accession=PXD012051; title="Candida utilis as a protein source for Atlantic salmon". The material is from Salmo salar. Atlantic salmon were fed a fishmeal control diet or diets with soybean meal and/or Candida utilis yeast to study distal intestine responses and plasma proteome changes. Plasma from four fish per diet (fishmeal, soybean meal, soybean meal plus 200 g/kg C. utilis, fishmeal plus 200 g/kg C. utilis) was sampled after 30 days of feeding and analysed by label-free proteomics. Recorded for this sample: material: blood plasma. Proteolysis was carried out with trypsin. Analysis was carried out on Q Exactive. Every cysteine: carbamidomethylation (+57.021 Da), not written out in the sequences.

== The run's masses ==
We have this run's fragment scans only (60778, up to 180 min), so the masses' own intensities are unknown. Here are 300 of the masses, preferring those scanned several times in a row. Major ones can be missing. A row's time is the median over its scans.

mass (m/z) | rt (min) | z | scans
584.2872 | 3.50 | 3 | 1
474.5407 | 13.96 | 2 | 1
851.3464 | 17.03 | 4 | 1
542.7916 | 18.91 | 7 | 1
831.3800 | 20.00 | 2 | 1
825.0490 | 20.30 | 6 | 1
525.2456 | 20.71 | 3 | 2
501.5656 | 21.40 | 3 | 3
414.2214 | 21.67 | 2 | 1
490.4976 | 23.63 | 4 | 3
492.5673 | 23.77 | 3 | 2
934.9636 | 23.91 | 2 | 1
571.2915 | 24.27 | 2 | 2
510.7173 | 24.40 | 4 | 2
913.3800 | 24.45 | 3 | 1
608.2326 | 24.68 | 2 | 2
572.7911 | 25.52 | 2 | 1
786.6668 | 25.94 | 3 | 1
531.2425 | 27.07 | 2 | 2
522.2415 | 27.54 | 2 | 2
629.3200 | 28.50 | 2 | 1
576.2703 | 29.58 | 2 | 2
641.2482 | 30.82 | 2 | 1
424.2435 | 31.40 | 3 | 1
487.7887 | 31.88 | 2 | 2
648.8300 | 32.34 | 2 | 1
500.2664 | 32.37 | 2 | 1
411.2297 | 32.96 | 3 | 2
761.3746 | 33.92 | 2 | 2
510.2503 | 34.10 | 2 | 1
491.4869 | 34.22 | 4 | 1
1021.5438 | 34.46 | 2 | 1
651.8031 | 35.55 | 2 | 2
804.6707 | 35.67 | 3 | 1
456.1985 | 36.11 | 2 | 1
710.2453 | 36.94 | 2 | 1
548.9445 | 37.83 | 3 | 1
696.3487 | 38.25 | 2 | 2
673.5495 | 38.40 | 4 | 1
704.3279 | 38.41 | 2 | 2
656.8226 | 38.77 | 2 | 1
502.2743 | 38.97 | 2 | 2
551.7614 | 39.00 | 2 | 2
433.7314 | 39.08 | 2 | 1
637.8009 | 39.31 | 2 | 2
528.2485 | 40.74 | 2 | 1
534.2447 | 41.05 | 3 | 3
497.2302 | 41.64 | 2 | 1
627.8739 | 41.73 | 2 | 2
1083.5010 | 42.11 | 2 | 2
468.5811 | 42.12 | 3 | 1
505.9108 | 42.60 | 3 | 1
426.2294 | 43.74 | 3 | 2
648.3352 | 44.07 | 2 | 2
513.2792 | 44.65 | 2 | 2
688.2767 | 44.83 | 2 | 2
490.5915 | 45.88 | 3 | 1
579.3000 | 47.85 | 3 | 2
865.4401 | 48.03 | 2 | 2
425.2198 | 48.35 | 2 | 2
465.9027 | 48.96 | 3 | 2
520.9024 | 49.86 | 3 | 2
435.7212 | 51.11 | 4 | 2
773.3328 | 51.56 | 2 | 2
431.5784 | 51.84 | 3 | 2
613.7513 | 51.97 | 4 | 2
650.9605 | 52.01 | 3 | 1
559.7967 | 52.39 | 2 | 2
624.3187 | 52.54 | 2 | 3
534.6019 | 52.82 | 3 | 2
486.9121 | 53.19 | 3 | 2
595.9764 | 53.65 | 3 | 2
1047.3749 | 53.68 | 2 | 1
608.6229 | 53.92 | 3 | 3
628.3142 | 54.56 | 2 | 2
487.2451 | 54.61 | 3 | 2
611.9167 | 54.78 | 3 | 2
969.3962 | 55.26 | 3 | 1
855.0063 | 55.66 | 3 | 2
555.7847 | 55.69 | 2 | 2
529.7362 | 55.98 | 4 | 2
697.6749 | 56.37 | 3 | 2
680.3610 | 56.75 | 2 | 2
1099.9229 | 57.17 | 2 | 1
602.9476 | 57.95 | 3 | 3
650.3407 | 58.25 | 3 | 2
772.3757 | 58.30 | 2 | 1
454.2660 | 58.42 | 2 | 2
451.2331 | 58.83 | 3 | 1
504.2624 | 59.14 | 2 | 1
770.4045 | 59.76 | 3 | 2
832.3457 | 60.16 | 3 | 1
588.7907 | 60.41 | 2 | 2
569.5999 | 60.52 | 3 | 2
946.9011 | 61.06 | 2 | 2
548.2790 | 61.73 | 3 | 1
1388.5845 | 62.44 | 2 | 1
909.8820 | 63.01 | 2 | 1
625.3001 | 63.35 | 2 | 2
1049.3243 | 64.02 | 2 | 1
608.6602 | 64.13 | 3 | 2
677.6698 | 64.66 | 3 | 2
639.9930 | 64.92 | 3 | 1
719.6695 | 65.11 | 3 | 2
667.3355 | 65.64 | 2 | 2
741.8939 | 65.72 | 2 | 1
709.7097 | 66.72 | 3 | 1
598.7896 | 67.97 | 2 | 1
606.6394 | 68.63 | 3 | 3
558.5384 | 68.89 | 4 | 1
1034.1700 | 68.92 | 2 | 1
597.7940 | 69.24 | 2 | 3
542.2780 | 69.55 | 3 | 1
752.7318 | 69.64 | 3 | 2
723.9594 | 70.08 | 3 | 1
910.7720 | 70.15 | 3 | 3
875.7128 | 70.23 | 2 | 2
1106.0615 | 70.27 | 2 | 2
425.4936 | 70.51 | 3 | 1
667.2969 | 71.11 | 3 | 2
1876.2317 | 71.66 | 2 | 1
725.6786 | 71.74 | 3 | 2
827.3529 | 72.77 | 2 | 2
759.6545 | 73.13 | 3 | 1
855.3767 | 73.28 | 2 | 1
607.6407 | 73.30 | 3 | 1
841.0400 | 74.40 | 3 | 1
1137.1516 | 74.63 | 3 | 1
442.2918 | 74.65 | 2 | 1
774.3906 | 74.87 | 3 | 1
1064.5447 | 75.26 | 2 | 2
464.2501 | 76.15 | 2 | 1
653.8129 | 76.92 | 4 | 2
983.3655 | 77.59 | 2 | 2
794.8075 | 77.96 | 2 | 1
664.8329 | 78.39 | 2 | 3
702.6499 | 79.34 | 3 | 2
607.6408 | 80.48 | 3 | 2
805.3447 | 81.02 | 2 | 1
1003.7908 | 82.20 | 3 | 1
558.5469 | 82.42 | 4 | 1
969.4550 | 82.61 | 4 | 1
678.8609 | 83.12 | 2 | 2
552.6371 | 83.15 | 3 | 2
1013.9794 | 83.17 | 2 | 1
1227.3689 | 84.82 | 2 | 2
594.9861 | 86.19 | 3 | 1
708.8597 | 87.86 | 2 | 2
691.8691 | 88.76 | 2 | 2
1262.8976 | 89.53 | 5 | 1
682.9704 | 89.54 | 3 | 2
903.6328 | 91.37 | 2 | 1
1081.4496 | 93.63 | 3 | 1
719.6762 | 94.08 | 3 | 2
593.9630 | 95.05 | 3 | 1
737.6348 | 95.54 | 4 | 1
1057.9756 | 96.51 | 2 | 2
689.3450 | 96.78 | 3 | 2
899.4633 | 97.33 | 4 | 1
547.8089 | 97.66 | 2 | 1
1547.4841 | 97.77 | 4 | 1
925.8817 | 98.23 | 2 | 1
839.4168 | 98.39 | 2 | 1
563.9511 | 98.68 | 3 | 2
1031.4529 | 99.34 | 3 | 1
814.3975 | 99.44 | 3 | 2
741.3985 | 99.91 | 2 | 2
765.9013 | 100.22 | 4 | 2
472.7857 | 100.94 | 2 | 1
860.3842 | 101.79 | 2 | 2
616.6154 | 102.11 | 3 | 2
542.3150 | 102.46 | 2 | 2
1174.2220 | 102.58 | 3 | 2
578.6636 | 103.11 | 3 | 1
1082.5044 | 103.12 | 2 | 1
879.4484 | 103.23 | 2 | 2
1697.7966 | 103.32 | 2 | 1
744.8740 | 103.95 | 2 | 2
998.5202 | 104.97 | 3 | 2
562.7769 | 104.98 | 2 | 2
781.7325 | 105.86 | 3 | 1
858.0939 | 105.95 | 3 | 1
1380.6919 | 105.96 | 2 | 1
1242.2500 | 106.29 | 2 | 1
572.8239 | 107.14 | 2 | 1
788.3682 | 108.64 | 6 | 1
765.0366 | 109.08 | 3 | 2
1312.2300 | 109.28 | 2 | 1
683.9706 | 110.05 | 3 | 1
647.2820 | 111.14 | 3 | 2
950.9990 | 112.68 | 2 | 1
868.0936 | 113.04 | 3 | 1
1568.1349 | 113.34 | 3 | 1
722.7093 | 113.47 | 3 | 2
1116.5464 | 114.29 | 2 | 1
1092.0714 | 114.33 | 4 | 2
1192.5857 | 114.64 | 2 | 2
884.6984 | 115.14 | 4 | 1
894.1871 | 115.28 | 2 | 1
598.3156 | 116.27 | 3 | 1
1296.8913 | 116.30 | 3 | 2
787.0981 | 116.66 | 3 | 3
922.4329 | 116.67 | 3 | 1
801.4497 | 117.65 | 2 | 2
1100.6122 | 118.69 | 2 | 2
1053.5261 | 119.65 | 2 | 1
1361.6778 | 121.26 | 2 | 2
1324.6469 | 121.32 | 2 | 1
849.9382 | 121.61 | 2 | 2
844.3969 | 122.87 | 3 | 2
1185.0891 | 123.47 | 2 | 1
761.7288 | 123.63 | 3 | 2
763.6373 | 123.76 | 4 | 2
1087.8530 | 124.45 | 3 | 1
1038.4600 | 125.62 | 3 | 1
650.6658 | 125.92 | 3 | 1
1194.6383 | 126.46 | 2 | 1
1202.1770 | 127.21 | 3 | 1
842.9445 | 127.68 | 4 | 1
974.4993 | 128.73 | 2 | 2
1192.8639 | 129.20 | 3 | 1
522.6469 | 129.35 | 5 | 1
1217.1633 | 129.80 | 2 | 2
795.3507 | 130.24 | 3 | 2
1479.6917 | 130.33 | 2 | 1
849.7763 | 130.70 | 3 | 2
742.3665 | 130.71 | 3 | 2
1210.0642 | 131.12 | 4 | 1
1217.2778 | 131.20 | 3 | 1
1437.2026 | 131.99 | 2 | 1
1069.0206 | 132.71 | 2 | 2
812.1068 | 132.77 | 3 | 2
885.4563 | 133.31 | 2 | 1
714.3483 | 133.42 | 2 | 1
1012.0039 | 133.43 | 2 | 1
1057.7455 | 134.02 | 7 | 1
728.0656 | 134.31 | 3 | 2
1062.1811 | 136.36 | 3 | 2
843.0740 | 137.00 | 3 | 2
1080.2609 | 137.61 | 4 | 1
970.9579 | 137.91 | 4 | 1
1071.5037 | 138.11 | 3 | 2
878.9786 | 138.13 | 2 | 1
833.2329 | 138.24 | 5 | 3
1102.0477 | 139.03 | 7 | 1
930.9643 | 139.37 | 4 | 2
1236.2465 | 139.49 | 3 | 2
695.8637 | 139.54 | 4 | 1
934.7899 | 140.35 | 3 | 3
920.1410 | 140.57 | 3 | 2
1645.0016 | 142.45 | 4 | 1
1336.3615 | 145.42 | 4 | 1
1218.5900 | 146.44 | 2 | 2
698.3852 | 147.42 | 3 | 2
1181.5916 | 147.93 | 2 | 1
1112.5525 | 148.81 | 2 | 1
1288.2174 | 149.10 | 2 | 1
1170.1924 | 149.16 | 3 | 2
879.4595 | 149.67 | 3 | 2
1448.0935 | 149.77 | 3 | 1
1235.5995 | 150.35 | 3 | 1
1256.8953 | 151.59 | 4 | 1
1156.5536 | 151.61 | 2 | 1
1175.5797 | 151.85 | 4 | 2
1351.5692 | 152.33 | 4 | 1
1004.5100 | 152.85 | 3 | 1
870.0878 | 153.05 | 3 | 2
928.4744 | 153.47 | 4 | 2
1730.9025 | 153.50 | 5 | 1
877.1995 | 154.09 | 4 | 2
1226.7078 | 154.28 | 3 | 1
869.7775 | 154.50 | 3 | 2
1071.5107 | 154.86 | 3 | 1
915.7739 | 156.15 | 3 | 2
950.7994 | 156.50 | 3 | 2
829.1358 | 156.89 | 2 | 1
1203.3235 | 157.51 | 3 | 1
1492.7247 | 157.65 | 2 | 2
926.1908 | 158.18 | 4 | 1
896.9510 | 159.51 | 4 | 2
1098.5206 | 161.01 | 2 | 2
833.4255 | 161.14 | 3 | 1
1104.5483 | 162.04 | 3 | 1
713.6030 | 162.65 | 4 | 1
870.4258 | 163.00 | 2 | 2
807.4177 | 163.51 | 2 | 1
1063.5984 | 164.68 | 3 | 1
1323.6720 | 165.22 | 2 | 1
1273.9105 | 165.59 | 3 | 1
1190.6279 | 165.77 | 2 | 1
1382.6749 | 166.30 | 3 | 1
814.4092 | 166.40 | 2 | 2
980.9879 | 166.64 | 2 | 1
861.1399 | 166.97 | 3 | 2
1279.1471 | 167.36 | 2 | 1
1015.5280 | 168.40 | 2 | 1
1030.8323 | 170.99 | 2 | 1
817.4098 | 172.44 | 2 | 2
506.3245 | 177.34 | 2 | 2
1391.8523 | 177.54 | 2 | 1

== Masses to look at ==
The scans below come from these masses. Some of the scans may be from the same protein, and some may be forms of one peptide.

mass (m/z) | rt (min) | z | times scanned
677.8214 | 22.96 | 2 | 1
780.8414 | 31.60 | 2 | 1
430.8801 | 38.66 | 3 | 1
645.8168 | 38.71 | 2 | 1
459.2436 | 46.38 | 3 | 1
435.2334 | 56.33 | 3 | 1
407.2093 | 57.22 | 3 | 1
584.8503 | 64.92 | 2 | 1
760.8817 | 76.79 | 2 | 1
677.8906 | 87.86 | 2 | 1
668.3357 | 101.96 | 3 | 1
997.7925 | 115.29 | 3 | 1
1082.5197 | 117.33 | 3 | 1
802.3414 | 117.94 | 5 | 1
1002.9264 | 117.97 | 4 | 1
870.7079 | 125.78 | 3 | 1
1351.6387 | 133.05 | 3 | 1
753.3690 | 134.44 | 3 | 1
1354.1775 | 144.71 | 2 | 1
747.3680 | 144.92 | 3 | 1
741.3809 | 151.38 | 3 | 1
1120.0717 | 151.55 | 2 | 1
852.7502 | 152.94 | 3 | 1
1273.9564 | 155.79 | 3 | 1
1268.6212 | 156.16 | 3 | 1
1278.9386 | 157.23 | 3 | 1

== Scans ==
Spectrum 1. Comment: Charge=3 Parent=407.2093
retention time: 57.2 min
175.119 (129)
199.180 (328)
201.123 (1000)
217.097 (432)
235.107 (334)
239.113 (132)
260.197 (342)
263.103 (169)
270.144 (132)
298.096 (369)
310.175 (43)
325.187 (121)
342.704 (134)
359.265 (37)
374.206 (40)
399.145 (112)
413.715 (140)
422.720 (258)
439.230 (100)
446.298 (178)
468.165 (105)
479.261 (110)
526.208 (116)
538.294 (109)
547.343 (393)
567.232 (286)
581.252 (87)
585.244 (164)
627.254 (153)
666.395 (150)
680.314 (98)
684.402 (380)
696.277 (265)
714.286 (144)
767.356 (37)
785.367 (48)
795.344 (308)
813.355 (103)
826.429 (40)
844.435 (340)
Interpreted peaks: {"235.107": "a2", "260.197": "y2", "263.103": "b2", "342.704": "y6++", "359.265": "y3", "399.145": "int. CHT", "413.715": "y7-H2O++", "422.720": "y7++", "446.298": "y4", "479.261": "y8++", "526.208": "int. DICH", "547.343": "y5", "666.395": "y6-H2O", "684.402": "y6", "826.429": "y7-H2O", "844.435": "y7"}
Leading candidate: FDICHTSVLK
Match probability: 99%
Next best: none in contention

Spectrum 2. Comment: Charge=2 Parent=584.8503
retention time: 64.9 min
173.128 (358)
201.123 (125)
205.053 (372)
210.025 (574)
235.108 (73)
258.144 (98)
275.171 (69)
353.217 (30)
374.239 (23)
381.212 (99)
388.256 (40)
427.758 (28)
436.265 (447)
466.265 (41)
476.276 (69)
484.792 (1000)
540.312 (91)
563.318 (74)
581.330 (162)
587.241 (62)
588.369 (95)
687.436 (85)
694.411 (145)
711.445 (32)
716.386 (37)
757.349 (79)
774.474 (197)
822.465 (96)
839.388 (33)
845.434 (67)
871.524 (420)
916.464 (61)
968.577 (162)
Interpreted peaks: {"173.128": "a2", "201.123": "b2", "258.144": "y2-NH3", "275.171": "y2", "381.212": "int. VPPS", "388.256": "y3", "436.265": "y8++", "476.276": "y9-NH3++", "484.792": "y9++", "563.318": "b6-H2O", "581.330": "b6", "588.369": "y5", "687.436": "y6", "774.474": "y7", "871.524": "y8", "968.577": "y9"}
Leading candidate: TVPPSVSLLQK
Match probability: 99%
Next best: none in contention

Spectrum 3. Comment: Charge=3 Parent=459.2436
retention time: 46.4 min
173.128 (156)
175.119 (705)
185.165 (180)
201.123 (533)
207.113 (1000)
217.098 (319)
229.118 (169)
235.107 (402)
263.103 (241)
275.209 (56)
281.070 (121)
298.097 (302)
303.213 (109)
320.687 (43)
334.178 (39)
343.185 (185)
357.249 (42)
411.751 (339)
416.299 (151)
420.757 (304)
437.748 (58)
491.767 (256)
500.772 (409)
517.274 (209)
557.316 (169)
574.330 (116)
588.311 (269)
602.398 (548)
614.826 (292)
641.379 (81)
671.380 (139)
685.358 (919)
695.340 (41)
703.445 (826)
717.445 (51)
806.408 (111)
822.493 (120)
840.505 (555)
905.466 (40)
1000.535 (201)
Relative to scan 1, this peptide measures about 156.10 Da heavier. The peaks in common include scan 1's b2. Shifted by that mass, divided by the ion's charge: scan 1's y2 to 416.299 (y3 here), y4 to 602.398 (y5 here), y5 to 703.445 (y6 here), y6 to 840.505 (y7 here), y6++ to 420.757 (y7++ here).
Interpreted peaks: {"175.119": "y1", "201.123": "int. DI-CO", "229.118": "int. DI", "235.107": "a2", "263.103": "b2", "298.097": "int. CH", "303.213": "y2", "411.751": "y7-H2O++", "416.299": "y3", "420.757": "y7++", "491.767": "y8-H2O++", "500.772": "y8++", "557.316": "y9++", "602.398": "y5", "614.826": "y10++", "703.445": "y6", "822.493": "y7-H2O", "840.505": "y7", "1000.535": "y8"}
Leading candidate: FDICHTSVLKR
Match probability: 99%
Next best: none in contention

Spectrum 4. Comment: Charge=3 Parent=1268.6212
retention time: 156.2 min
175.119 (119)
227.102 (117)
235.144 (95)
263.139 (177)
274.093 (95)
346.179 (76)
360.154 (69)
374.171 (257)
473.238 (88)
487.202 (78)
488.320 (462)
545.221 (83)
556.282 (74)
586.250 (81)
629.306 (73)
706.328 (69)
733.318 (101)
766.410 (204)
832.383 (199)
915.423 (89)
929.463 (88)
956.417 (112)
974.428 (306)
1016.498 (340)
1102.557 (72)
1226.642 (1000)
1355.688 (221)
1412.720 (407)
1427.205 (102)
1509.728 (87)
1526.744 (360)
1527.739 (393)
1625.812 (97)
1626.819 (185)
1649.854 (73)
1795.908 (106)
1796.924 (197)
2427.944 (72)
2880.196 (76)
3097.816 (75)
Interpreted peaks: {"175.119": "y1", "227.102": "int. PE", "235.144": "a2", "263.139": "b2", "360.154": "int. PDF", "374.171": "int. FPE", "473.238": "int. PEFV", "488.320": "y4", "586.250": "int. PDFPE", "733.318": "int. PDFPEF", "766.410": "y6", "929.463": "y7", "956.417": "b9-H2O", "974.428": "b9", "1016.498": "y8", "1226.642": "y10", "1355.688": "y11", "1412.720": "y12", "1509.728": "y13-NH3", "1526.744": "y13", "1527.739": "y13 isotope", "1625.812": "y14", "1626.819": "y14 isotope", "1795.908": "y16", "1796.924": "y16 isotope"}
Leading candidate: YVYTATSGMPDFPEFVTVGLVNGEPISYYDSIIR selected as M+3
Match probability: 70%
Next best: YVYTATSGMPDFPEFVTVGLVN(+0.98)GEPISYYDSIIR selected as M+2 20%
The 1 Da shift has two readings: isotope or deamidation.

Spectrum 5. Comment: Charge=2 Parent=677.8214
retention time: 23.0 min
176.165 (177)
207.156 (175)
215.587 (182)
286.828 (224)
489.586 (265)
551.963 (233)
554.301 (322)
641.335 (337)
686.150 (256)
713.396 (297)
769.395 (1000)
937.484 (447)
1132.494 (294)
Interpreted peaks: {"554.301": "y6", "641.335": "y7", "769.395": "y9", "937.484": "y11"}
Leading candidate: SGESGPAGASGPAGPR
Match probability: 90%
Next best: none in contention

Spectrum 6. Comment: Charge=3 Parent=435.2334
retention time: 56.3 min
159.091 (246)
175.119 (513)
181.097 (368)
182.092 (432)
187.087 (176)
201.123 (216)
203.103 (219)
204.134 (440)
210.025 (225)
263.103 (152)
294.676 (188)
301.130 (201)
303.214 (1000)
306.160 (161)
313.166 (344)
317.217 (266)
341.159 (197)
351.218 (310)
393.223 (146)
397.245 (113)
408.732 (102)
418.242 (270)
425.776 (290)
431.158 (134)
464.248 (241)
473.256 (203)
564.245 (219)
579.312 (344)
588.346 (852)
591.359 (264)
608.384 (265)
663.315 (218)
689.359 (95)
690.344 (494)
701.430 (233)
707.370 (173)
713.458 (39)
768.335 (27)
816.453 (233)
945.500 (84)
Interpreted peaks: {"203.103": "b2", "294.676": "y5++", "351.218": "y6++", "408.732": "y7++", "464.248": "y8-H2O++", "473.256": "y8++", "588.346": "y5", "701.430": "y6", "816.453": "y7", "945.500": "y8"}
Leading candidate: TTREDLVNDLK
Match probability: 95%
Next best: none in contention

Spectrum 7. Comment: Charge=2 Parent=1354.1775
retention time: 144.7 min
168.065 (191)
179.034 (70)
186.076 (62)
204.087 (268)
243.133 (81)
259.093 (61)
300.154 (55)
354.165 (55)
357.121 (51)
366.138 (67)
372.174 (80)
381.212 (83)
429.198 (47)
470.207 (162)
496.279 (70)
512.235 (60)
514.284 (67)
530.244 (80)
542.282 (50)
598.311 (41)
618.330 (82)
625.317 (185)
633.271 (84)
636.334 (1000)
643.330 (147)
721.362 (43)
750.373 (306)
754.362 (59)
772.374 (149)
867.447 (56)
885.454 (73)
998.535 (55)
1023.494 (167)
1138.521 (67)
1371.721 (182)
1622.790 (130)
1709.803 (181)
Interpreted peaks: {"243.133": "int. LE", "259.093": "int. EE", "300.154": "int. GLE", "354.165": "int. LEE-H2O", "372.174": "int. LEE", "381.212": "y3", "429.198": "int. GLEE", "496.279": "b5-H2O", "514.284": "b5", "618.330": "y6-H2O", "625.317": "b6-H2O", "636.334": "y6", "643.330": "b6", "750.373": "y7", "867.447": "b8-H2O", "885.454": "b8", "998.535": "b9", "1023.494": "y9", "1138.521": "y10", "1622.790": "y15", "1709.803": "y16"}
Leading candidate: LTGLEELEISGNSLLDCLNPGTFSK
Match probability: 90%
Next best: none in contention

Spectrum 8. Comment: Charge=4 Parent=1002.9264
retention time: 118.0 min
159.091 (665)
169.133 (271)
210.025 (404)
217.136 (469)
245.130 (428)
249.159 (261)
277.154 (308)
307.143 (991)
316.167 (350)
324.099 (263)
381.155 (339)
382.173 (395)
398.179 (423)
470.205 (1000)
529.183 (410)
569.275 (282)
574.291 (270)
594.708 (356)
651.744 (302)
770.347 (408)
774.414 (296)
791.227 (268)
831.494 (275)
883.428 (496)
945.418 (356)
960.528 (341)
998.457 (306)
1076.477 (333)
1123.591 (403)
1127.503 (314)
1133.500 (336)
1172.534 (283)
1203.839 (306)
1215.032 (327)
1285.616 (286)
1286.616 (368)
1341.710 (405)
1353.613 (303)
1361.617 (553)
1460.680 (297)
Interpreted peaks: {"159.091": "imm(W)", "217.136": "int. ML-CO", "245.130": "int. ML", "249.159": "int. LY-CO", "277.154": "int. LY", "307.143": "y2", "324.099": "int. YC", "381.155": "b3-NH3", "398.179": "b3", "470.205": "y3", "529.183": "b8++", "569.275": "y4", "594.708": "b9++", "770.347": "y6", "883.428": "y7", "998.457": "y8", "1127.503": "y9", "1133.500": "y19++", "1215.032": "y20++"}
Leading candidate: NPWSCDCHMLYLYDYVAEHGHMVEDLSNVYCK selected as M+3
Match probability: 90%
Next best: none in contention

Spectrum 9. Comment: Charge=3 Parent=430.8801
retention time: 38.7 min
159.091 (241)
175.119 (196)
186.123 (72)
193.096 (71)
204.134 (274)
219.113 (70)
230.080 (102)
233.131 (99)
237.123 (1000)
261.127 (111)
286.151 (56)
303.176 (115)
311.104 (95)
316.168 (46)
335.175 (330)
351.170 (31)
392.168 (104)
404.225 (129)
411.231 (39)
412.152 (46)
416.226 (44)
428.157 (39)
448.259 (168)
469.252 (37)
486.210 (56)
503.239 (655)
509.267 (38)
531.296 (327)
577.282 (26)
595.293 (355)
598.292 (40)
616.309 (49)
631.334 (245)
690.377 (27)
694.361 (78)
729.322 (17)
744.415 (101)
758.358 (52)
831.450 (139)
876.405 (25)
Interpreted peaks: {"159.091": "imm(W)", "175.119": "y1", "316.168": "y5++", "416.226": "y7++", "486.210": "y4-NH3", "503.239": "y4", "509.267": "y8++", "595.293": "y10++", "631.334": "y5", "744.415": "y6", "831.450": "y7"}
Leading candidate: TGDWSIKPACR
Match probability: 99%
Next best: none in contention
Apparently also in the isolation window: TYM(+15.99)IMGK/2 at m/z 430.21, with y2 204.134, y3 335.175, b3 412.152, y4 448.259, y6 758.358

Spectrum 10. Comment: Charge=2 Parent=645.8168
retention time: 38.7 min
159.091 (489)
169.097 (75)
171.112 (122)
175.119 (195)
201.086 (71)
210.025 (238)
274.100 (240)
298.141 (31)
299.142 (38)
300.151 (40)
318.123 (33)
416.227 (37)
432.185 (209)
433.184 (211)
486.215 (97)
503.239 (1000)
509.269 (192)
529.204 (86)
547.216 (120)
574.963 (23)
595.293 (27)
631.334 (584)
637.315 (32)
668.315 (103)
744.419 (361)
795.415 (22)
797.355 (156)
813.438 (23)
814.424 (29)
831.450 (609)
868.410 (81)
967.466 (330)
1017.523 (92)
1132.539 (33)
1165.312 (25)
Same neutral mass as scan 9, in a different charge state and at about the same time. Shared peaks include that scan's y1, y4, y5, y6, y7, y7++, y8++ and y10++.
Interpreted peaks: {"159.091": "imm(W)", "169.097": "int. PA", "175.119": "y1", "274.100": "b3", "318.123": "y2-NH3", "416.227": "y7++", "486.215": "y4-NH3", "503.239": "y4", "509.269": "y8++", "529.204": "b5-H2O", "547.216": "b5", "595.293": "y10++", "631.334": "y5", "744.419": "y6", "813.438": "y7-H2O", "814.424": "y7-NH3", "831.450": "y7", "868.410": "b8-NH3", "1017.523": "y8"}
Leading candidate: TGDWSIKPACR
Match probability: 99%
Next best: none in contention

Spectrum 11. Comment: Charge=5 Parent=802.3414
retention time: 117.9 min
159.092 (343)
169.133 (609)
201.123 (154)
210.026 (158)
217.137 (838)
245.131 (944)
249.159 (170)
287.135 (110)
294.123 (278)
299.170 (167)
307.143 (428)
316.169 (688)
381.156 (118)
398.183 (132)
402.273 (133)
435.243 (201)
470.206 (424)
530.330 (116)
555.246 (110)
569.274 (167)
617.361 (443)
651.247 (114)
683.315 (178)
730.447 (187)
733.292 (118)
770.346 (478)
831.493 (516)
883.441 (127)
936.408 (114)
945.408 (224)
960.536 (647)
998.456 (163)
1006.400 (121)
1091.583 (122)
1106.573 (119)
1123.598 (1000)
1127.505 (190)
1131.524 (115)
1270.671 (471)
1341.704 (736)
Interpreted peaks: {"159.092": "imm(W)", "307.143": "y2", "381.156": "b3-NH3", "398.183": "b3", "470.206": "y3", "555.246": "y9-H2O++", "569.274": "y4", "651.247": "b10++", "683.315": "y5", "770.346": "y6", "883.441": "y7", "936.408": "y16-NH3++", "998.456": "y8", "1127.505": "y9"}
Leading candidate: NPWSCDCHMLYLYDYVAEHGHMVEDLSNVYCK selected as M+2
Match probability: 85%
Next best: something else 15%

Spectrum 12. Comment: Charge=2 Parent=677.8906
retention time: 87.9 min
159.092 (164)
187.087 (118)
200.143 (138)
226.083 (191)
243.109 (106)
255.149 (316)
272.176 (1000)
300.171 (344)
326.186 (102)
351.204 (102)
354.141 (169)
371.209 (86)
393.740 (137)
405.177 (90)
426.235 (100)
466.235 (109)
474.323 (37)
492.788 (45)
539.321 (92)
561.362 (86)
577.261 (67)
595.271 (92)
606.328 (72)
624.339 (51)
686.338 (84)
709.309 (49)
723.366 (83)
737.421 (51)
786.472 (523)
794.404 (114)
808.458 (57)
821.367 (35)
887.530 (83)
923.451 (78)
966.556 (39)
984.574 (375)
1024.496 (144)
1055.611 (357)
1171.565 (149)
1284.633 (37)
Interpreted peaks: {"159.092": "imm(W)", "272.176": "a2", "300.171": "b2", "371.209": "b3", "393.740": "y7++", "426.235": "int. PQSL", "474.323": "y4", "492.788": "y9++", "539.321": "int. PQSLI", "561.362": "y5", "624.339": "int. PTPQSL", "786.472": "y7", "887.530": "y8", "966.556": "y9-H2O", "984.574": "y9", "1055.611": "y10"}
Leading candidate: WIAPTPQSLITK
Match probability: 99%
Next best: none in contention

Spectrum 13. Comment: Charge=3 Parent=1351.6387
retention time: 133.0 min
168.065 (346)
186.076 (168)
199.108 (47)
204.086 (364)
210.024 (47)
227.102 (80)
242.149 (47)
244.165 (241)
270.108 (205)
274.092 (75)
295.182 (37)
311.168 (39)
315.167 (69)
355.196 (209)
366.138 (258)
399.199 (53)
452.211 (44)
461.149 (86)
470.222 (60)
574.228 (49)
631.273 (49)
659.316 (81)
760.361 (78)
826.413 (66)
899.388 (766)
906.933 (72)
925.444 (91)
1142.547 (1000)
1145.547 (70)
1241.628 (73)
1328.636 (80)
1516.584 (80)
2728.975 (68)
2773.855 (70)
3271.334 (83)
Interpreted peaks: {"244.165": "y2", "270.108": "int. PGD", "315.167": "int. SVQ", "355.196": "int. PEK", "461.149": "b4", "470.222": "int. DPEK", "659.316": "y5", "760.361": "y6", "906.933": "b17++", "1142.547": "y10", "1241.628": "y11", "1328.636": "y12"}
Leading candidate: DTEDPEKPGDTTVSVQLFNTPAMTFSVPGDITWNDPK selected as M+3
Match probability: 50%
Next best: DTEDPEKPGDTTVSVQLFN(+0.98)TPAMTFSVPGDITWNDPK selected as M+2 5%; something else 45%
The 1 Da shift has two readings: isotope or deamidation.

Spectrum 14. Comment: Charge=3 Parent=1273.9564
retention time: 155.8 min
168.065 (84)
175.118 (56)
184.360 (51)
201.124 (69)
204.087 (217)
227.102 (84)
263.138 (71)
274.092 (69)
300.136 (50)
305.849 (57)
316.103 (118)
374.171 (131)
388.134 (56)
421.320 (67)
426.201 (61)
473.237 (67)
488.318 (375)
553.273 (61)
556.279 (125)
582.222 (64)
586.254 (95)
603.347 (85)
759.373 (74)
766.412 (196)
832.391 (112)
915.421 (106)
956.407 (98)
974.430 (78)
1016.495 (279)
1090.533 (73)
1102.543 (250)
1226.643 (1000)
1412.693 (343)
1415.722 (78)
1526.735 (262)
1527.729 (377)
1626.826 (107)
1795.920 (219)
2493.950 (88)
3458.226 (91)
Interpreted peaks: {"175.118": "y1", "201.124": "int. VT", "227.102": "int. PE", "263.138": "b2", "374.171": "int. FPE", "426.201": "b3", "473.237": "int. PEFV", "488.318": "y4", "603.347": "y5", "766.412": "y6", "956.407": "b9-H2O", "974.430": "b9", "1016.495": "y8", "1226.643": "y10", "1412.693": "y12", "1526.735": "y13", "1527.729": "y13 isotope", "1795.920": "y16"}
Leading candidate: YVYTATSGMP(+15.99)DFPEFVTVGLVNGEPISYYDSIIR selected as M+3
Match probability: 40%
Next best: YVYTATSGMPDFP(+15.99)EFVTVGLVNGEPISYYDSIIR selected as M+3 35%; YVYTATSGM(+15.99)PDFPEFVTVGLVNGEPISYYDSIIR selected as M+3 15%
Localization is not certain.

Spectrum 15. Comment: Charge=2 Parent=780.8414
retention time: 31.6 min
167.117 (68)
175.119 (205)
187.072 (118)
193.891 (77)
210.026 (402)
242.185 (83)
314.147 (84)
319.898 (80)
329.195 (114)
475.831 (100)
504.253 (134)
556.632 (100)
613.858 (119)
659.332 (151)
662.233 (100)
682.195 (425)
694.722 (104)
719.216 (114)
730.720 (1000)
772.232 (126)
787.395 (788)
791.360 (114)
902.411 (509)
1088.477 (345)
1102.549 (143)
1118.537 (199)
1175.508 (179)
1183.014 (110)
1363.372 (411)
Interpreted peaks: {"175.119": "y1", "187.072": "b2", "329.195": "y3", "659.332": "y7", "787.395": "y9", "902.411": "y10", "1088.477": "y12", "1175.508": "y13"}
Leading candidate: GEAGASGEN(+0.98)GAAGAMGPR
Match probability: 90%
Next best: none in contention

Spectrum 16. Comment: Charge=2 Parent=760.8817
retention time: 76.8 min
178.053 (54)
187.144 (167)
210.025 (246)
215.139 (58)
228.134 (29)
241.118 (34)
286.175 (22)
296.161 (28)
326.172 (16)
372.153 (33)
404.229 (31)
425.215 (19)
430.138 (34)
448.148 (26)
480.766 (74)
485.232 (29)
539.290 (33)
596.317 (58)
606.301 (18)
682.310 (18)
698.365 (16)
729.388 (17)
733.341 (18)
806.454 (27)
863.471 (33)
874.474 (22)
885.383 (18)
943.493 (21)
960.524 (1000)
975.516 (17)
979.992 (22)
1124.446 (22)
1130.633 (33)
Interpreted peaks: {"425.215": "y4-NH3", "430.138": "b5-H2O", "448.148": "b5", "480.766": "y10++", "539.290": "y5", "596.317": "y6", "806.454": "y8", "863.471": "y9", "943.493": "y10-NH3", "960.524": "y10", "1130.633": "y12"}
Leading candidate: DGMSGLPGPIGPP(+15.99)GPR
Match probability: 35%
Next best: something else 65%

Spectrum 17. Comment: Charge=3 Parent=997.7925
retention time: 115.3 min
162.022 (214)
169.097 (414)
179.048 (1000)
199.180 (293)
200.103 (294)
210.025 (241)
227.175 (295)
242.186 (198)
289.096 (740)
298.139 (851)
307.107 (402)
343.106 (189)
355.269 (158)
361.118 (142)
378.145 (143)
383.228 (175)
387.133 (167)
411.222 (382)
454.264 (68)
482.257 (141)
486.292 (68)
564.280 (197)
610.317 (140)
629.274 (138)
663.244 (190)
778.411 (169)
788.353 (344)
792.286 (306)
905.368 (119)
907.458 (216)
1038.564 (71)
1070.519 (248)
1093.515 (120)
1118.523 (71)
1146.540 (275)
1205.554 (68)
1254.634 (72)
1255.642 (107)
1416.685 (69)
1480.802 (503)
Interpreted peaks: {"179.048": "y1", "242.186": "b2", "289.096": "y2-H2O", "298.139": "int. PAE", "307.107": "y2", "355.269": "b3", "361.118": "y3-NH3", "378.145": "y3", "387.133": "int. PEC", "411.222": "int. LPAE", "482.257": "int. PAEIA", "610.317": "int. PAEIAQ", "629.274": "int. PSDTLD", "663.244": "int. PECFE", "788.353": "y7", "792.286": "int. PECFEE", "1146.540": "b9"}
Leading candidate: LKIPECFEEPSDTLDDNSLPAEIAQC
Match probability: 90%
Next best: none in contention

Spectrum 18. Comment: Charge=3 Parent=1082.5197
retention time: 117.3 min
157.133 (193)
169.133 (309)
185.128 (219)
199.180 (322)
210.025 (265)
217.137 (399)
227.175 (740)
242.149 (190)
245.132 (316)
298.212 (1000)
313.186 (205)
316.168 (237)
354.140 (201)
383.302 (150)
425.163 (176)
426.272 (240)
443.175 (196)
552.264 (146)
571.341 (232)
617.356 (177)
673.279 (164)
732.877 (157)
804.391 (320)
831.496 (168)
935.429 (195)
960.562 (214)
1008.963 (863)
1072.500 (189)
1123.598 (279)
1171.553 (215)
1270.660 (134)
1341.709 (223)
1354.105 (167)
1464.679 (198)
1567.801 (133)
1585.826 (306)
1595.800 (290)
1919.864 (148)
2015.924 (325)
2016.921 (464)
Interpreted peaks: -
Leading candidate: no confident match

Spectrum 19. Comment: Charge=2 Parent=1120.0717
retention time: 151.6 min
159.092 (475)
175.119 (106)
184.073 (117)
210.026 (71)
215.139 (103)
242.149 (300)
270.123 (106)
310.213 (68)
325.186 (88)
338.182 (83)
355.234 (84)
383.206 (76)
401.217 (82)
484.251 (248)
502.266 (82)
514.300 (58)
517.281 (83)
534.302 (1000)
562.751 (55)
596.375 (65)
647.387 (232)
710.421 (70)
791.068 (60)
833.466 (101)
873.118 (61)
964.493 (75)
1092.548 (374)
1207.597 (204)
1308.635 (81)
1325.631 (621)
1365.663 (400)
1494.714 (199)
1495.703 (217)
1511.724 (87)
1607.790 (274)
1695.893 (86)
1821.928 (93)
Interpreted peaks: {"159.092": "imm(W)", "175.119": "y1", "215.139": "b2", "310.213": "int. LPV", "338.182": "y2", "517.281": "y4-NH3", "534.302": "y4", "647.387": "y5", "833.466": "y6", "964.493": "y7", "1207.597": "y9", "1308.635": "y10", "1365.663": "y11", "1494.714": "y12", "1607.790": "y13", "1821.928": "y15"}
Leading candidate: TLW(+15.99)TILEGTDQMWLPVYR selected as M+1
Match probability: 98%
Next best: none in contention

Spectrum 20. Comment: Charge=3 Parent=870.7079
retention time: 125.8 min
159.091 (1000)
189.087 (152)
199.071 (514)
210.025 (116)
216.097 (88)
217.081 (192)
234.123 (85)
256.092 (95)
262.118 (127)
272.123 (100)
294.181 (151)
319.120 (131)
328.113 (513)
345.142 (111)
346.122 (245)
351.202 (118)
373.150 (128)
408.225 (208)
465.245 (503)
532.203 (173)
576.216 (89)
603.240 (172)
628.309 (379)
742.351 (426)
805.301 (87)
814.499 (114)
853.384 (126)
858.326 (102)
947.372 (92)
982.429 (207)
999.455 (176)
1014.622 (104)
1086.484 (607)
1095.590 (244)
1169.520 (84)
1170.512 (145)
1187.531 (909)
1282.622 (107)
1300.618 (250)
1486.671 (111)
Interpreted peaks: -
Leading candidate: no reliable match

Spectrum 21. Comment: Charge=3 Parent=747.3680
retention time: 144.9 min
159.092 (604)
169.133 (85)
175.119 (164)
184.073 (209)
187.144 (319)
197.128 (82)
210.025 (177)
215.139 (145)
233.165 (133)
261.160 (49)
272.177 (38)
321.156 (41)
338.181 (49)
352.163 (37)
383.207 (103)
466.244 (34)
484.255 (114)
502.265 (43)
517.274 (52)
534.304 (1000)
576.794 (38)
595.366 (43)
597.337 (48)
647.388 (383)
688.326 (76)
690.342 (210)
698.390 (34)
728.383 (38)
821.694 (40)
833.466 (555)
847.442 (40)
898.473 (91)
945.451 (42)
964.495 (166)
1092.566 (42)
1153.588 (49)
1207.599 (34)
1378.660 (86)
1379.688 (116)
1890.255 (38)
Interpreted peaks: {"159.092": "imm(W)", "175.119": "y1", "187.144": "a2", "197.128": "b2-H2O", "215.139": "b2", "321.156": "y2-NH3", "338.181": "y2", "383.207": "b3-H2O", "484.255": "b4-H2O", "502.265": "b4", "517.274": "y4-NH3", "534.304": "y4", "597.337": "b5-H2O", "647.388": "y5", "728.383": "b6-H2O", "833.466": "y6", "1092.566": "y8", "1207.599": "y9"}
Leading candidate: TLWTIMEGTDQMWLPVYR
Match probability: 99%
Next best: none in contention

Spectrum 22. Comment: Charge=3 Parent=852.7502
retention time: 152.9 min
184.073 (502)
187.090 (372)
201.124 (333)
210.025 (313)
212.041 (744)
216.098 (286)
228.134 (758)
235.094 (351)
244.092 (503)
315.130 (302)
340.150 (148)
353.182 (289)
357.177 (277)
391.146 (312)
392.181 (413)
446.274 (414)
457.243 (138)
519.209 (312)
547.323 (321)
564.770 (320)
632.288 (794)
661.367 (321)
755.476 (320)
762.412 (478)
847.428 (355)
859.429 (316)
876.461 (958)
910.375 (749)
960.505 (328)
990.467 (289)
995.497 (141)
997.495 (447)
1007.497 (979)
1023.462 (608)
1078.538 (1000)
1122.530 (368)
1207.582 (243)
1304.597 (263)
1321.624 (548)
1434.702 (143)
Interpreted peaks: {"216.098": "int. NT", "228.134": "int. LN", "235.094": "a2", "244.092": "int. NE", "315.130": "int. NEA", "357.177": "int. LNE", "391.146": "b3", "392.181": "int. LYD", "446.274": "y3", "519.209": "b4", "547.323": "y4", "632.288": "b5", "661.367": "y5", "762.412": "y6", "859.429": "y7-NH3", "876.461": "y7", "910.375": "b7", "990.467": "y8-NH3", "1007.497": "y8", "1023.462": "b8", "1078.538": "y9", "1122.530": "b9", "1207.582": "y10", "1304.597": "y11-NH3", "1321.624": "y11", "1434.702": "y12"}
Leading candidate: MMQQLYDLVLNEAMNTNTWLK
Match probability: 99%
Next best: none in contention

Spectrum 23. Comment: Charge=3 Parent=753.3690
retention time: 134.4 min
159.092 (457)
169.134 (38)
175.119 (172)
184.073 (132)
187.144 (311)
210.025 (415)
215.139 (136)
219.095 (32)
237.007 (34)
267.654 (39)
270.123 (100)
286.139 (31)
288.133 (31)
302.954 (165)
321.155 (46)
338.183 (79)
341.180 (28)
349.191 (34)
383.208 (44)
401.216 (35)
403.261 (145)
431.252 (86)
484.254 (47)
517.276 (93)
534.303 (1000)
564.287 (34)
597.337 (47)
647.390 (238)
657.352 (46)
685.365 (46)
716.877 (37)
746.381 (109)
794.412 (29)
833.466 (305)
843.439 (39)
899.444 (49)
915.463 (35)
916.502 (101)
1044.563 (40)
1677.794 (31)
Interpreted peaks: {"159.092": "imm(W)", "175.119": "y1", "187.144": "a2", "215.139": "b2", "267.654": "y4++", "270.123": "int. WT-H2O", "288.133": "int. WT", "321.155": "y2-NH3", "338.183": "y2", "383.208": "b3-H2O", "401.216": "b3", "484.254": "b4-H2O", "517.276": "y4-NH3", "534.303": "y4", "597.337": "b5-H2O", "647.390": "y5", "746.381": "b6", "833.466": "y6", "916.502": "y7-CH4SO", "1044.563": "y8-CH4SO"}
Leading candidate: TLWTIMEGTDQM(+15.99)WLPVYR selected as M+2
Match probability: 85%
Next best: something else 15%

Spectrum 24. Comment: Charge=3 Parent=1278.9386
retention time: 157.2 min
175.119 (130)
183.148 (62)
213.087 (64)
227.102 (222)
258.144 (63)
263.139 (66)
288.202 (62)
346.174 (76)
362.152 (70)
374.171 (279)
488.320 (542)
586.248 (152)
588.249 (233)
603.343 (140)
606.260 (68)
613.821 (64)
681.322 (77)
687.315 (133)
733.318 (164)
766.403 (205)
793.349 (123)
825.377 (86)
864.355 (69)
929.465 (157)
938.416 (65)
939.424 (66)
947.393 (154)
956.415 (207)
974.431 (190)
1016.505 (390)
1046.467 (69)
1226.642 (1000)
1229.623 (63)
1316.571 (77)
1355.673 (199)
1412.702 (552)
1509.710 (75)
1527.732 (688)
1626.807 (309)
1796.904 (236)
Interpreted peaks: {"175.119": "y1", "213.087": "int. PD", "227.102": "int. PE", "258.144": "int. TVG", "263.139": "b2", "288.202": "y2", "374.171": "int. FPE", "488.320": "y4", "586.248": "int. PDFPE", "603.343": "y5", "606.260": "int. PEFMT", "613.821": "y10++", "681.322": "b6-H2O", "733.318": "int. PDFPEF", "766.403": "y6", "825.377": "b8-H2O", "929.465": "y7", "956.415": "b9-H2O", "974.431": "b9", "1016.505": "y8", "1226.642": "y10", "1355.673": "y11", "1412.702": "y12", "1509.710": "y13-H2O", "1527.732": "y13", "1626.807": "y14", "1796.904": "y16"}
Leading candidate: YVYTATSGMPDFPEFMTVGLVN(+0.98)GEPISYYDSIIR selected as M+1
Match probability: 90%
Next best: none in contention

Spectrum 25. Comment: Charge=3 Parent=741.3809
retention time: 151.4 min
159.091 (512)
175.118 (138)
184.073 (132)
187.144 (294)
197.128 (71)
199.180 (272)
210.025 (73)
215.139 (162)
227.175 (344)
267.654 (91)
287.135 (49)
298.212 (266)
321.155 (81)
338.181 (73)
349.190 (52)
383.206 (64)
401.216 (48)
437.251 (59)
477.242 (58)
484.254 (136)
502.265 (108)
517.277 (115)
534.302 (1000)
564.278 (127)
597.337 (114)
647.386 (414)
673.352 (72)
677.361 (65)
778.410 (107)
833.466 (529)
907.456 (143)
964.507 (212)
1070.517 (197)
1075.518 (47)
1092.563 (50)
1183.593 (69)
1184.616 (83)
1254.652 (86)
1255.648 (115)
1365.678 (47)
Interpreted peaks: {"159.091": "imm(W)", "175.118": "y1", "187.144": "a2", "197.128": "b2-H2O", "215.139": "b2", "267.654": "y4++", "321.155": "y2-NH3", "338.181": "y2", "383.206": "b3-H2O", "401.216": "b3", "437.251": "y3", "484.254": "b4-H2O", "502.265": "b4", "517.277": "y4-NH3", "534.302": "y4", "597.337": "b5-H2O", "647.386": "y5", "833.466": "y6", "964.507": "y7", "1092.563": "y8"}
Leading candidate: TLWTILEGTDQMWLPVYR
Match probability: 99%
Next best: none in contention
Apparently also in the isolation window: LLALYETISQAMK/2 at m/z 740.91, with b2 227.175, b3 298.212, y3 349.190, y5 564.278, y6 677.361, y7 778.410, y8 907.456, y9 1070.517, y10 1183.593

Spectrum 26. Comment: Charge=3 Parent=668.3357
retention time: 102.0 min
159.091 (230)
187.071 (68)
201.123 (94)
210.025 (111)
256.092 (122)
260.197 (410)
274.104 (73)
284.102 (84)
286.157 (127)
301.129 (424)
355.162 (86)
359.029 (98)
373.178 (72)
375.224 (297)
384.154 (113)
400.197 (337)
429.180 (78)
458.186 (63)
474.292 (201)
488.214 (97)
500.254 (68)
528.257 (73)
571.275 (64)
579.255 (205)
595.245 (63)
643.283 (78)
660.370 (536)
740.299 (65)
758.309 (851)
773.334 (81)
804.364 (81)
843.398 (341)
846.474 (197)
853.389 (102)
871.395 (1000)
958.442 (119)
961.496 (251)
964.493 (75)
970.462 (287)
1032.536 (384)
Interpreted peaks: -
Leading candidate: unidentified

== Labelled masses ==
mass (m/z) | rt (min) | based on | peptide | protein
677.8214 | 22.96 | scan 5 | SGESGPAGASGPAGPR | Collagen alpha-1(I) chain (A0A1S3R8F9)
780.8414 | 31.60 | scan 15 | GEAGASGEN(+0.98)GAAGAMGPR | Collagen alpha-1(I) chain (A0A1S3R8F9)
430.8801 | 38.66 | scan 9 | TGDWSIKPACR | Beta-2-glycoprotein 1 (A0A1S3L8Q0)
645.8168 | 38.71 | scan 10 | TGDWSIKPACR | Beta-2-glycoprotein 1 (A0A1S3L8Q0)
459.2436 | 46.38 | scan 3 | FDICHTSVLKR | Phosphoglycerate mutase (B5DGT9)
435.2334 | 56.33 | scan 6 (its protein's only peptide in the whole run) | TTREDLVNDLK | TCB1 (rests on one peptide)
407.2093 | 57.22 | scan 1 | FDICHTSVLK | Phosphoglycerate mutase (B5DGT9)
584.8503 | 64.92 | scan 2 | TVPPSVSLLQK | Major histocompatibility complex class I-related gene protein isoform X1 (A0A1S3PYN4)
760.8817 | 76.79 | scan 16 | DGMSGLPGPIGPP(+15.99)GPR (only a guess) | Collagen alpha-1(I) chain (A0A1S3R8F9), if the peptide is right
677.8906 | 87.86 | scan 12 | WIAPTPQSLITK | a variant or close relative of Major histocompatibility complex class I-related gene protein isoform X1 (A0A1S3PYN4)
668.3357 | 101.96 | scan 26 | not assigned | -
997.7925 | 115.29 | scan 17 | LKIPECFEEPSDTLDDNSLPAEIAQC | Beta-2-glycoprotein 1 (A0A1S3L8Q0)
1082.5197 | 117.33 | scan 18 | not assigned | -
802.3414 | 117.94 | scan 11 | NPWSCDCHMLYLYDYVAEHGHMVEDLSNVYCK selected as M+2 | Carboxypeptidase N subunit 2 (A0A1S3QZ02)
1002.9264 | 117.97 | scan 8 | NPWSCDCHMLYLYDYVAEHGHMVEDLSNVYCK selected as M+3 | Carboxypeptidase N subunit 2 (A0A1S3QZ02)
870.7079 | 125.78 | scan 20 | not assigned | -
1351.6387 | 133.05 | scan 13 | DTEDPEKPGDTTVSVQLFNTPAMTFSVPGDITWNDPK selected as M+3 (uncertain) | CLUS, if the peptide is right
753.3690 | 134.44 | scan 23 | TLWTIMEGTDQM(+15.99)WLPVYR selected as M+2 | Phosphoglycerate mutase (B5DGT9)
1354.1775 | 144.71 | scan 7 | LTGLEELEISGNSLLDCLNPGTFSK | Carboxypeptidase N subunit 2 (A0A1S3QZ02)
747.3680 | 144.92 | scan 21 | TLWTIMEGTDQMWLPVYR | Phosphoglycerate mutase (B5DGT9)
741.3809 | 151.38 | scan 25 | TLWTILEGTDQMWLPVYR | a variant or close relative of Phosphoglycerate mutase (B5DGT9)
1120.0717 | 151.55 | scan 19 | TLW(+15.99)TILEGTDQMWLPVYR selected as M+1 | a variant or close relative of Phosphoglycerate mutase (B5DGT9)
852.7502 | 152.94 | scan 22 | MMQQLYDLVLNEAMNTNTWLK | Multiple inositol polyphosphate phosphatase 1 (A0A1S3NE73)
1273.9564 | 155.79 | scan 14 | YVYTATSGMP(+15.99)DFPEFVTVGLVNGEPISYYDSIIR selected as M+3 (site uncertain) | Major histocompatibility complex class I-related gene protein isoform X1 (A0A1S3PYN4)
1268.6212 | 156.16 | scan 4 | YVYTATSGMPDFPEFVTVGLVNGEPISYYDSIIR selected as M+3 (uncertain) | Major histocompatibility complex class I-related gene protein isoform X1 (A0A1S3PYN4)
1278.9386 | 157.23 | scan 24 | YVYTATSGMPDFPEFMTVGLVN(+0.98)GEPISYYDSIIR selected as M+1 | a variant or close relative of Major histocompatibility complex class I-related gene protein isoform X1 (A0A1S3PYN4)

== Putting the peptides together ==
- Scans 1, 3, 19, 21, 23 and 25: 4 peptides of Phosphoglycerate mutase (LOC100194644, B5DGT9) or of its close relatives.
- Scans 2, 4, 12, 14 and 24: 4 peptides of Major histocompatibility complex class I-related gene protein isoform X1 (LOC106588402, A0A1S3PYN4) or of its close relatives.
- Scans 5 and 15: 2 peptides of Collagen alpha-1(I) chain (LOC106600852, A0A1S3R8F9). These scans cover residues 272-289 and 1111-1126 of its 1449 residues. Scan 16 may belong here too.
- Scans 7, 8 and 11: 2 peptides of Carboxypeptidase N subunit 2 (zgc:153913, A0A1S3QZ02). These scans cover residues 101-125 and 398-429 of its 532 residues.
- Scans 9, 10 and 17: 2 peptides of Beta-2-glycoprotein 1 (LOC106564885, A0A1S3L8Q0). These scans cover residues 253-263 and 322-347 of its 347 residues.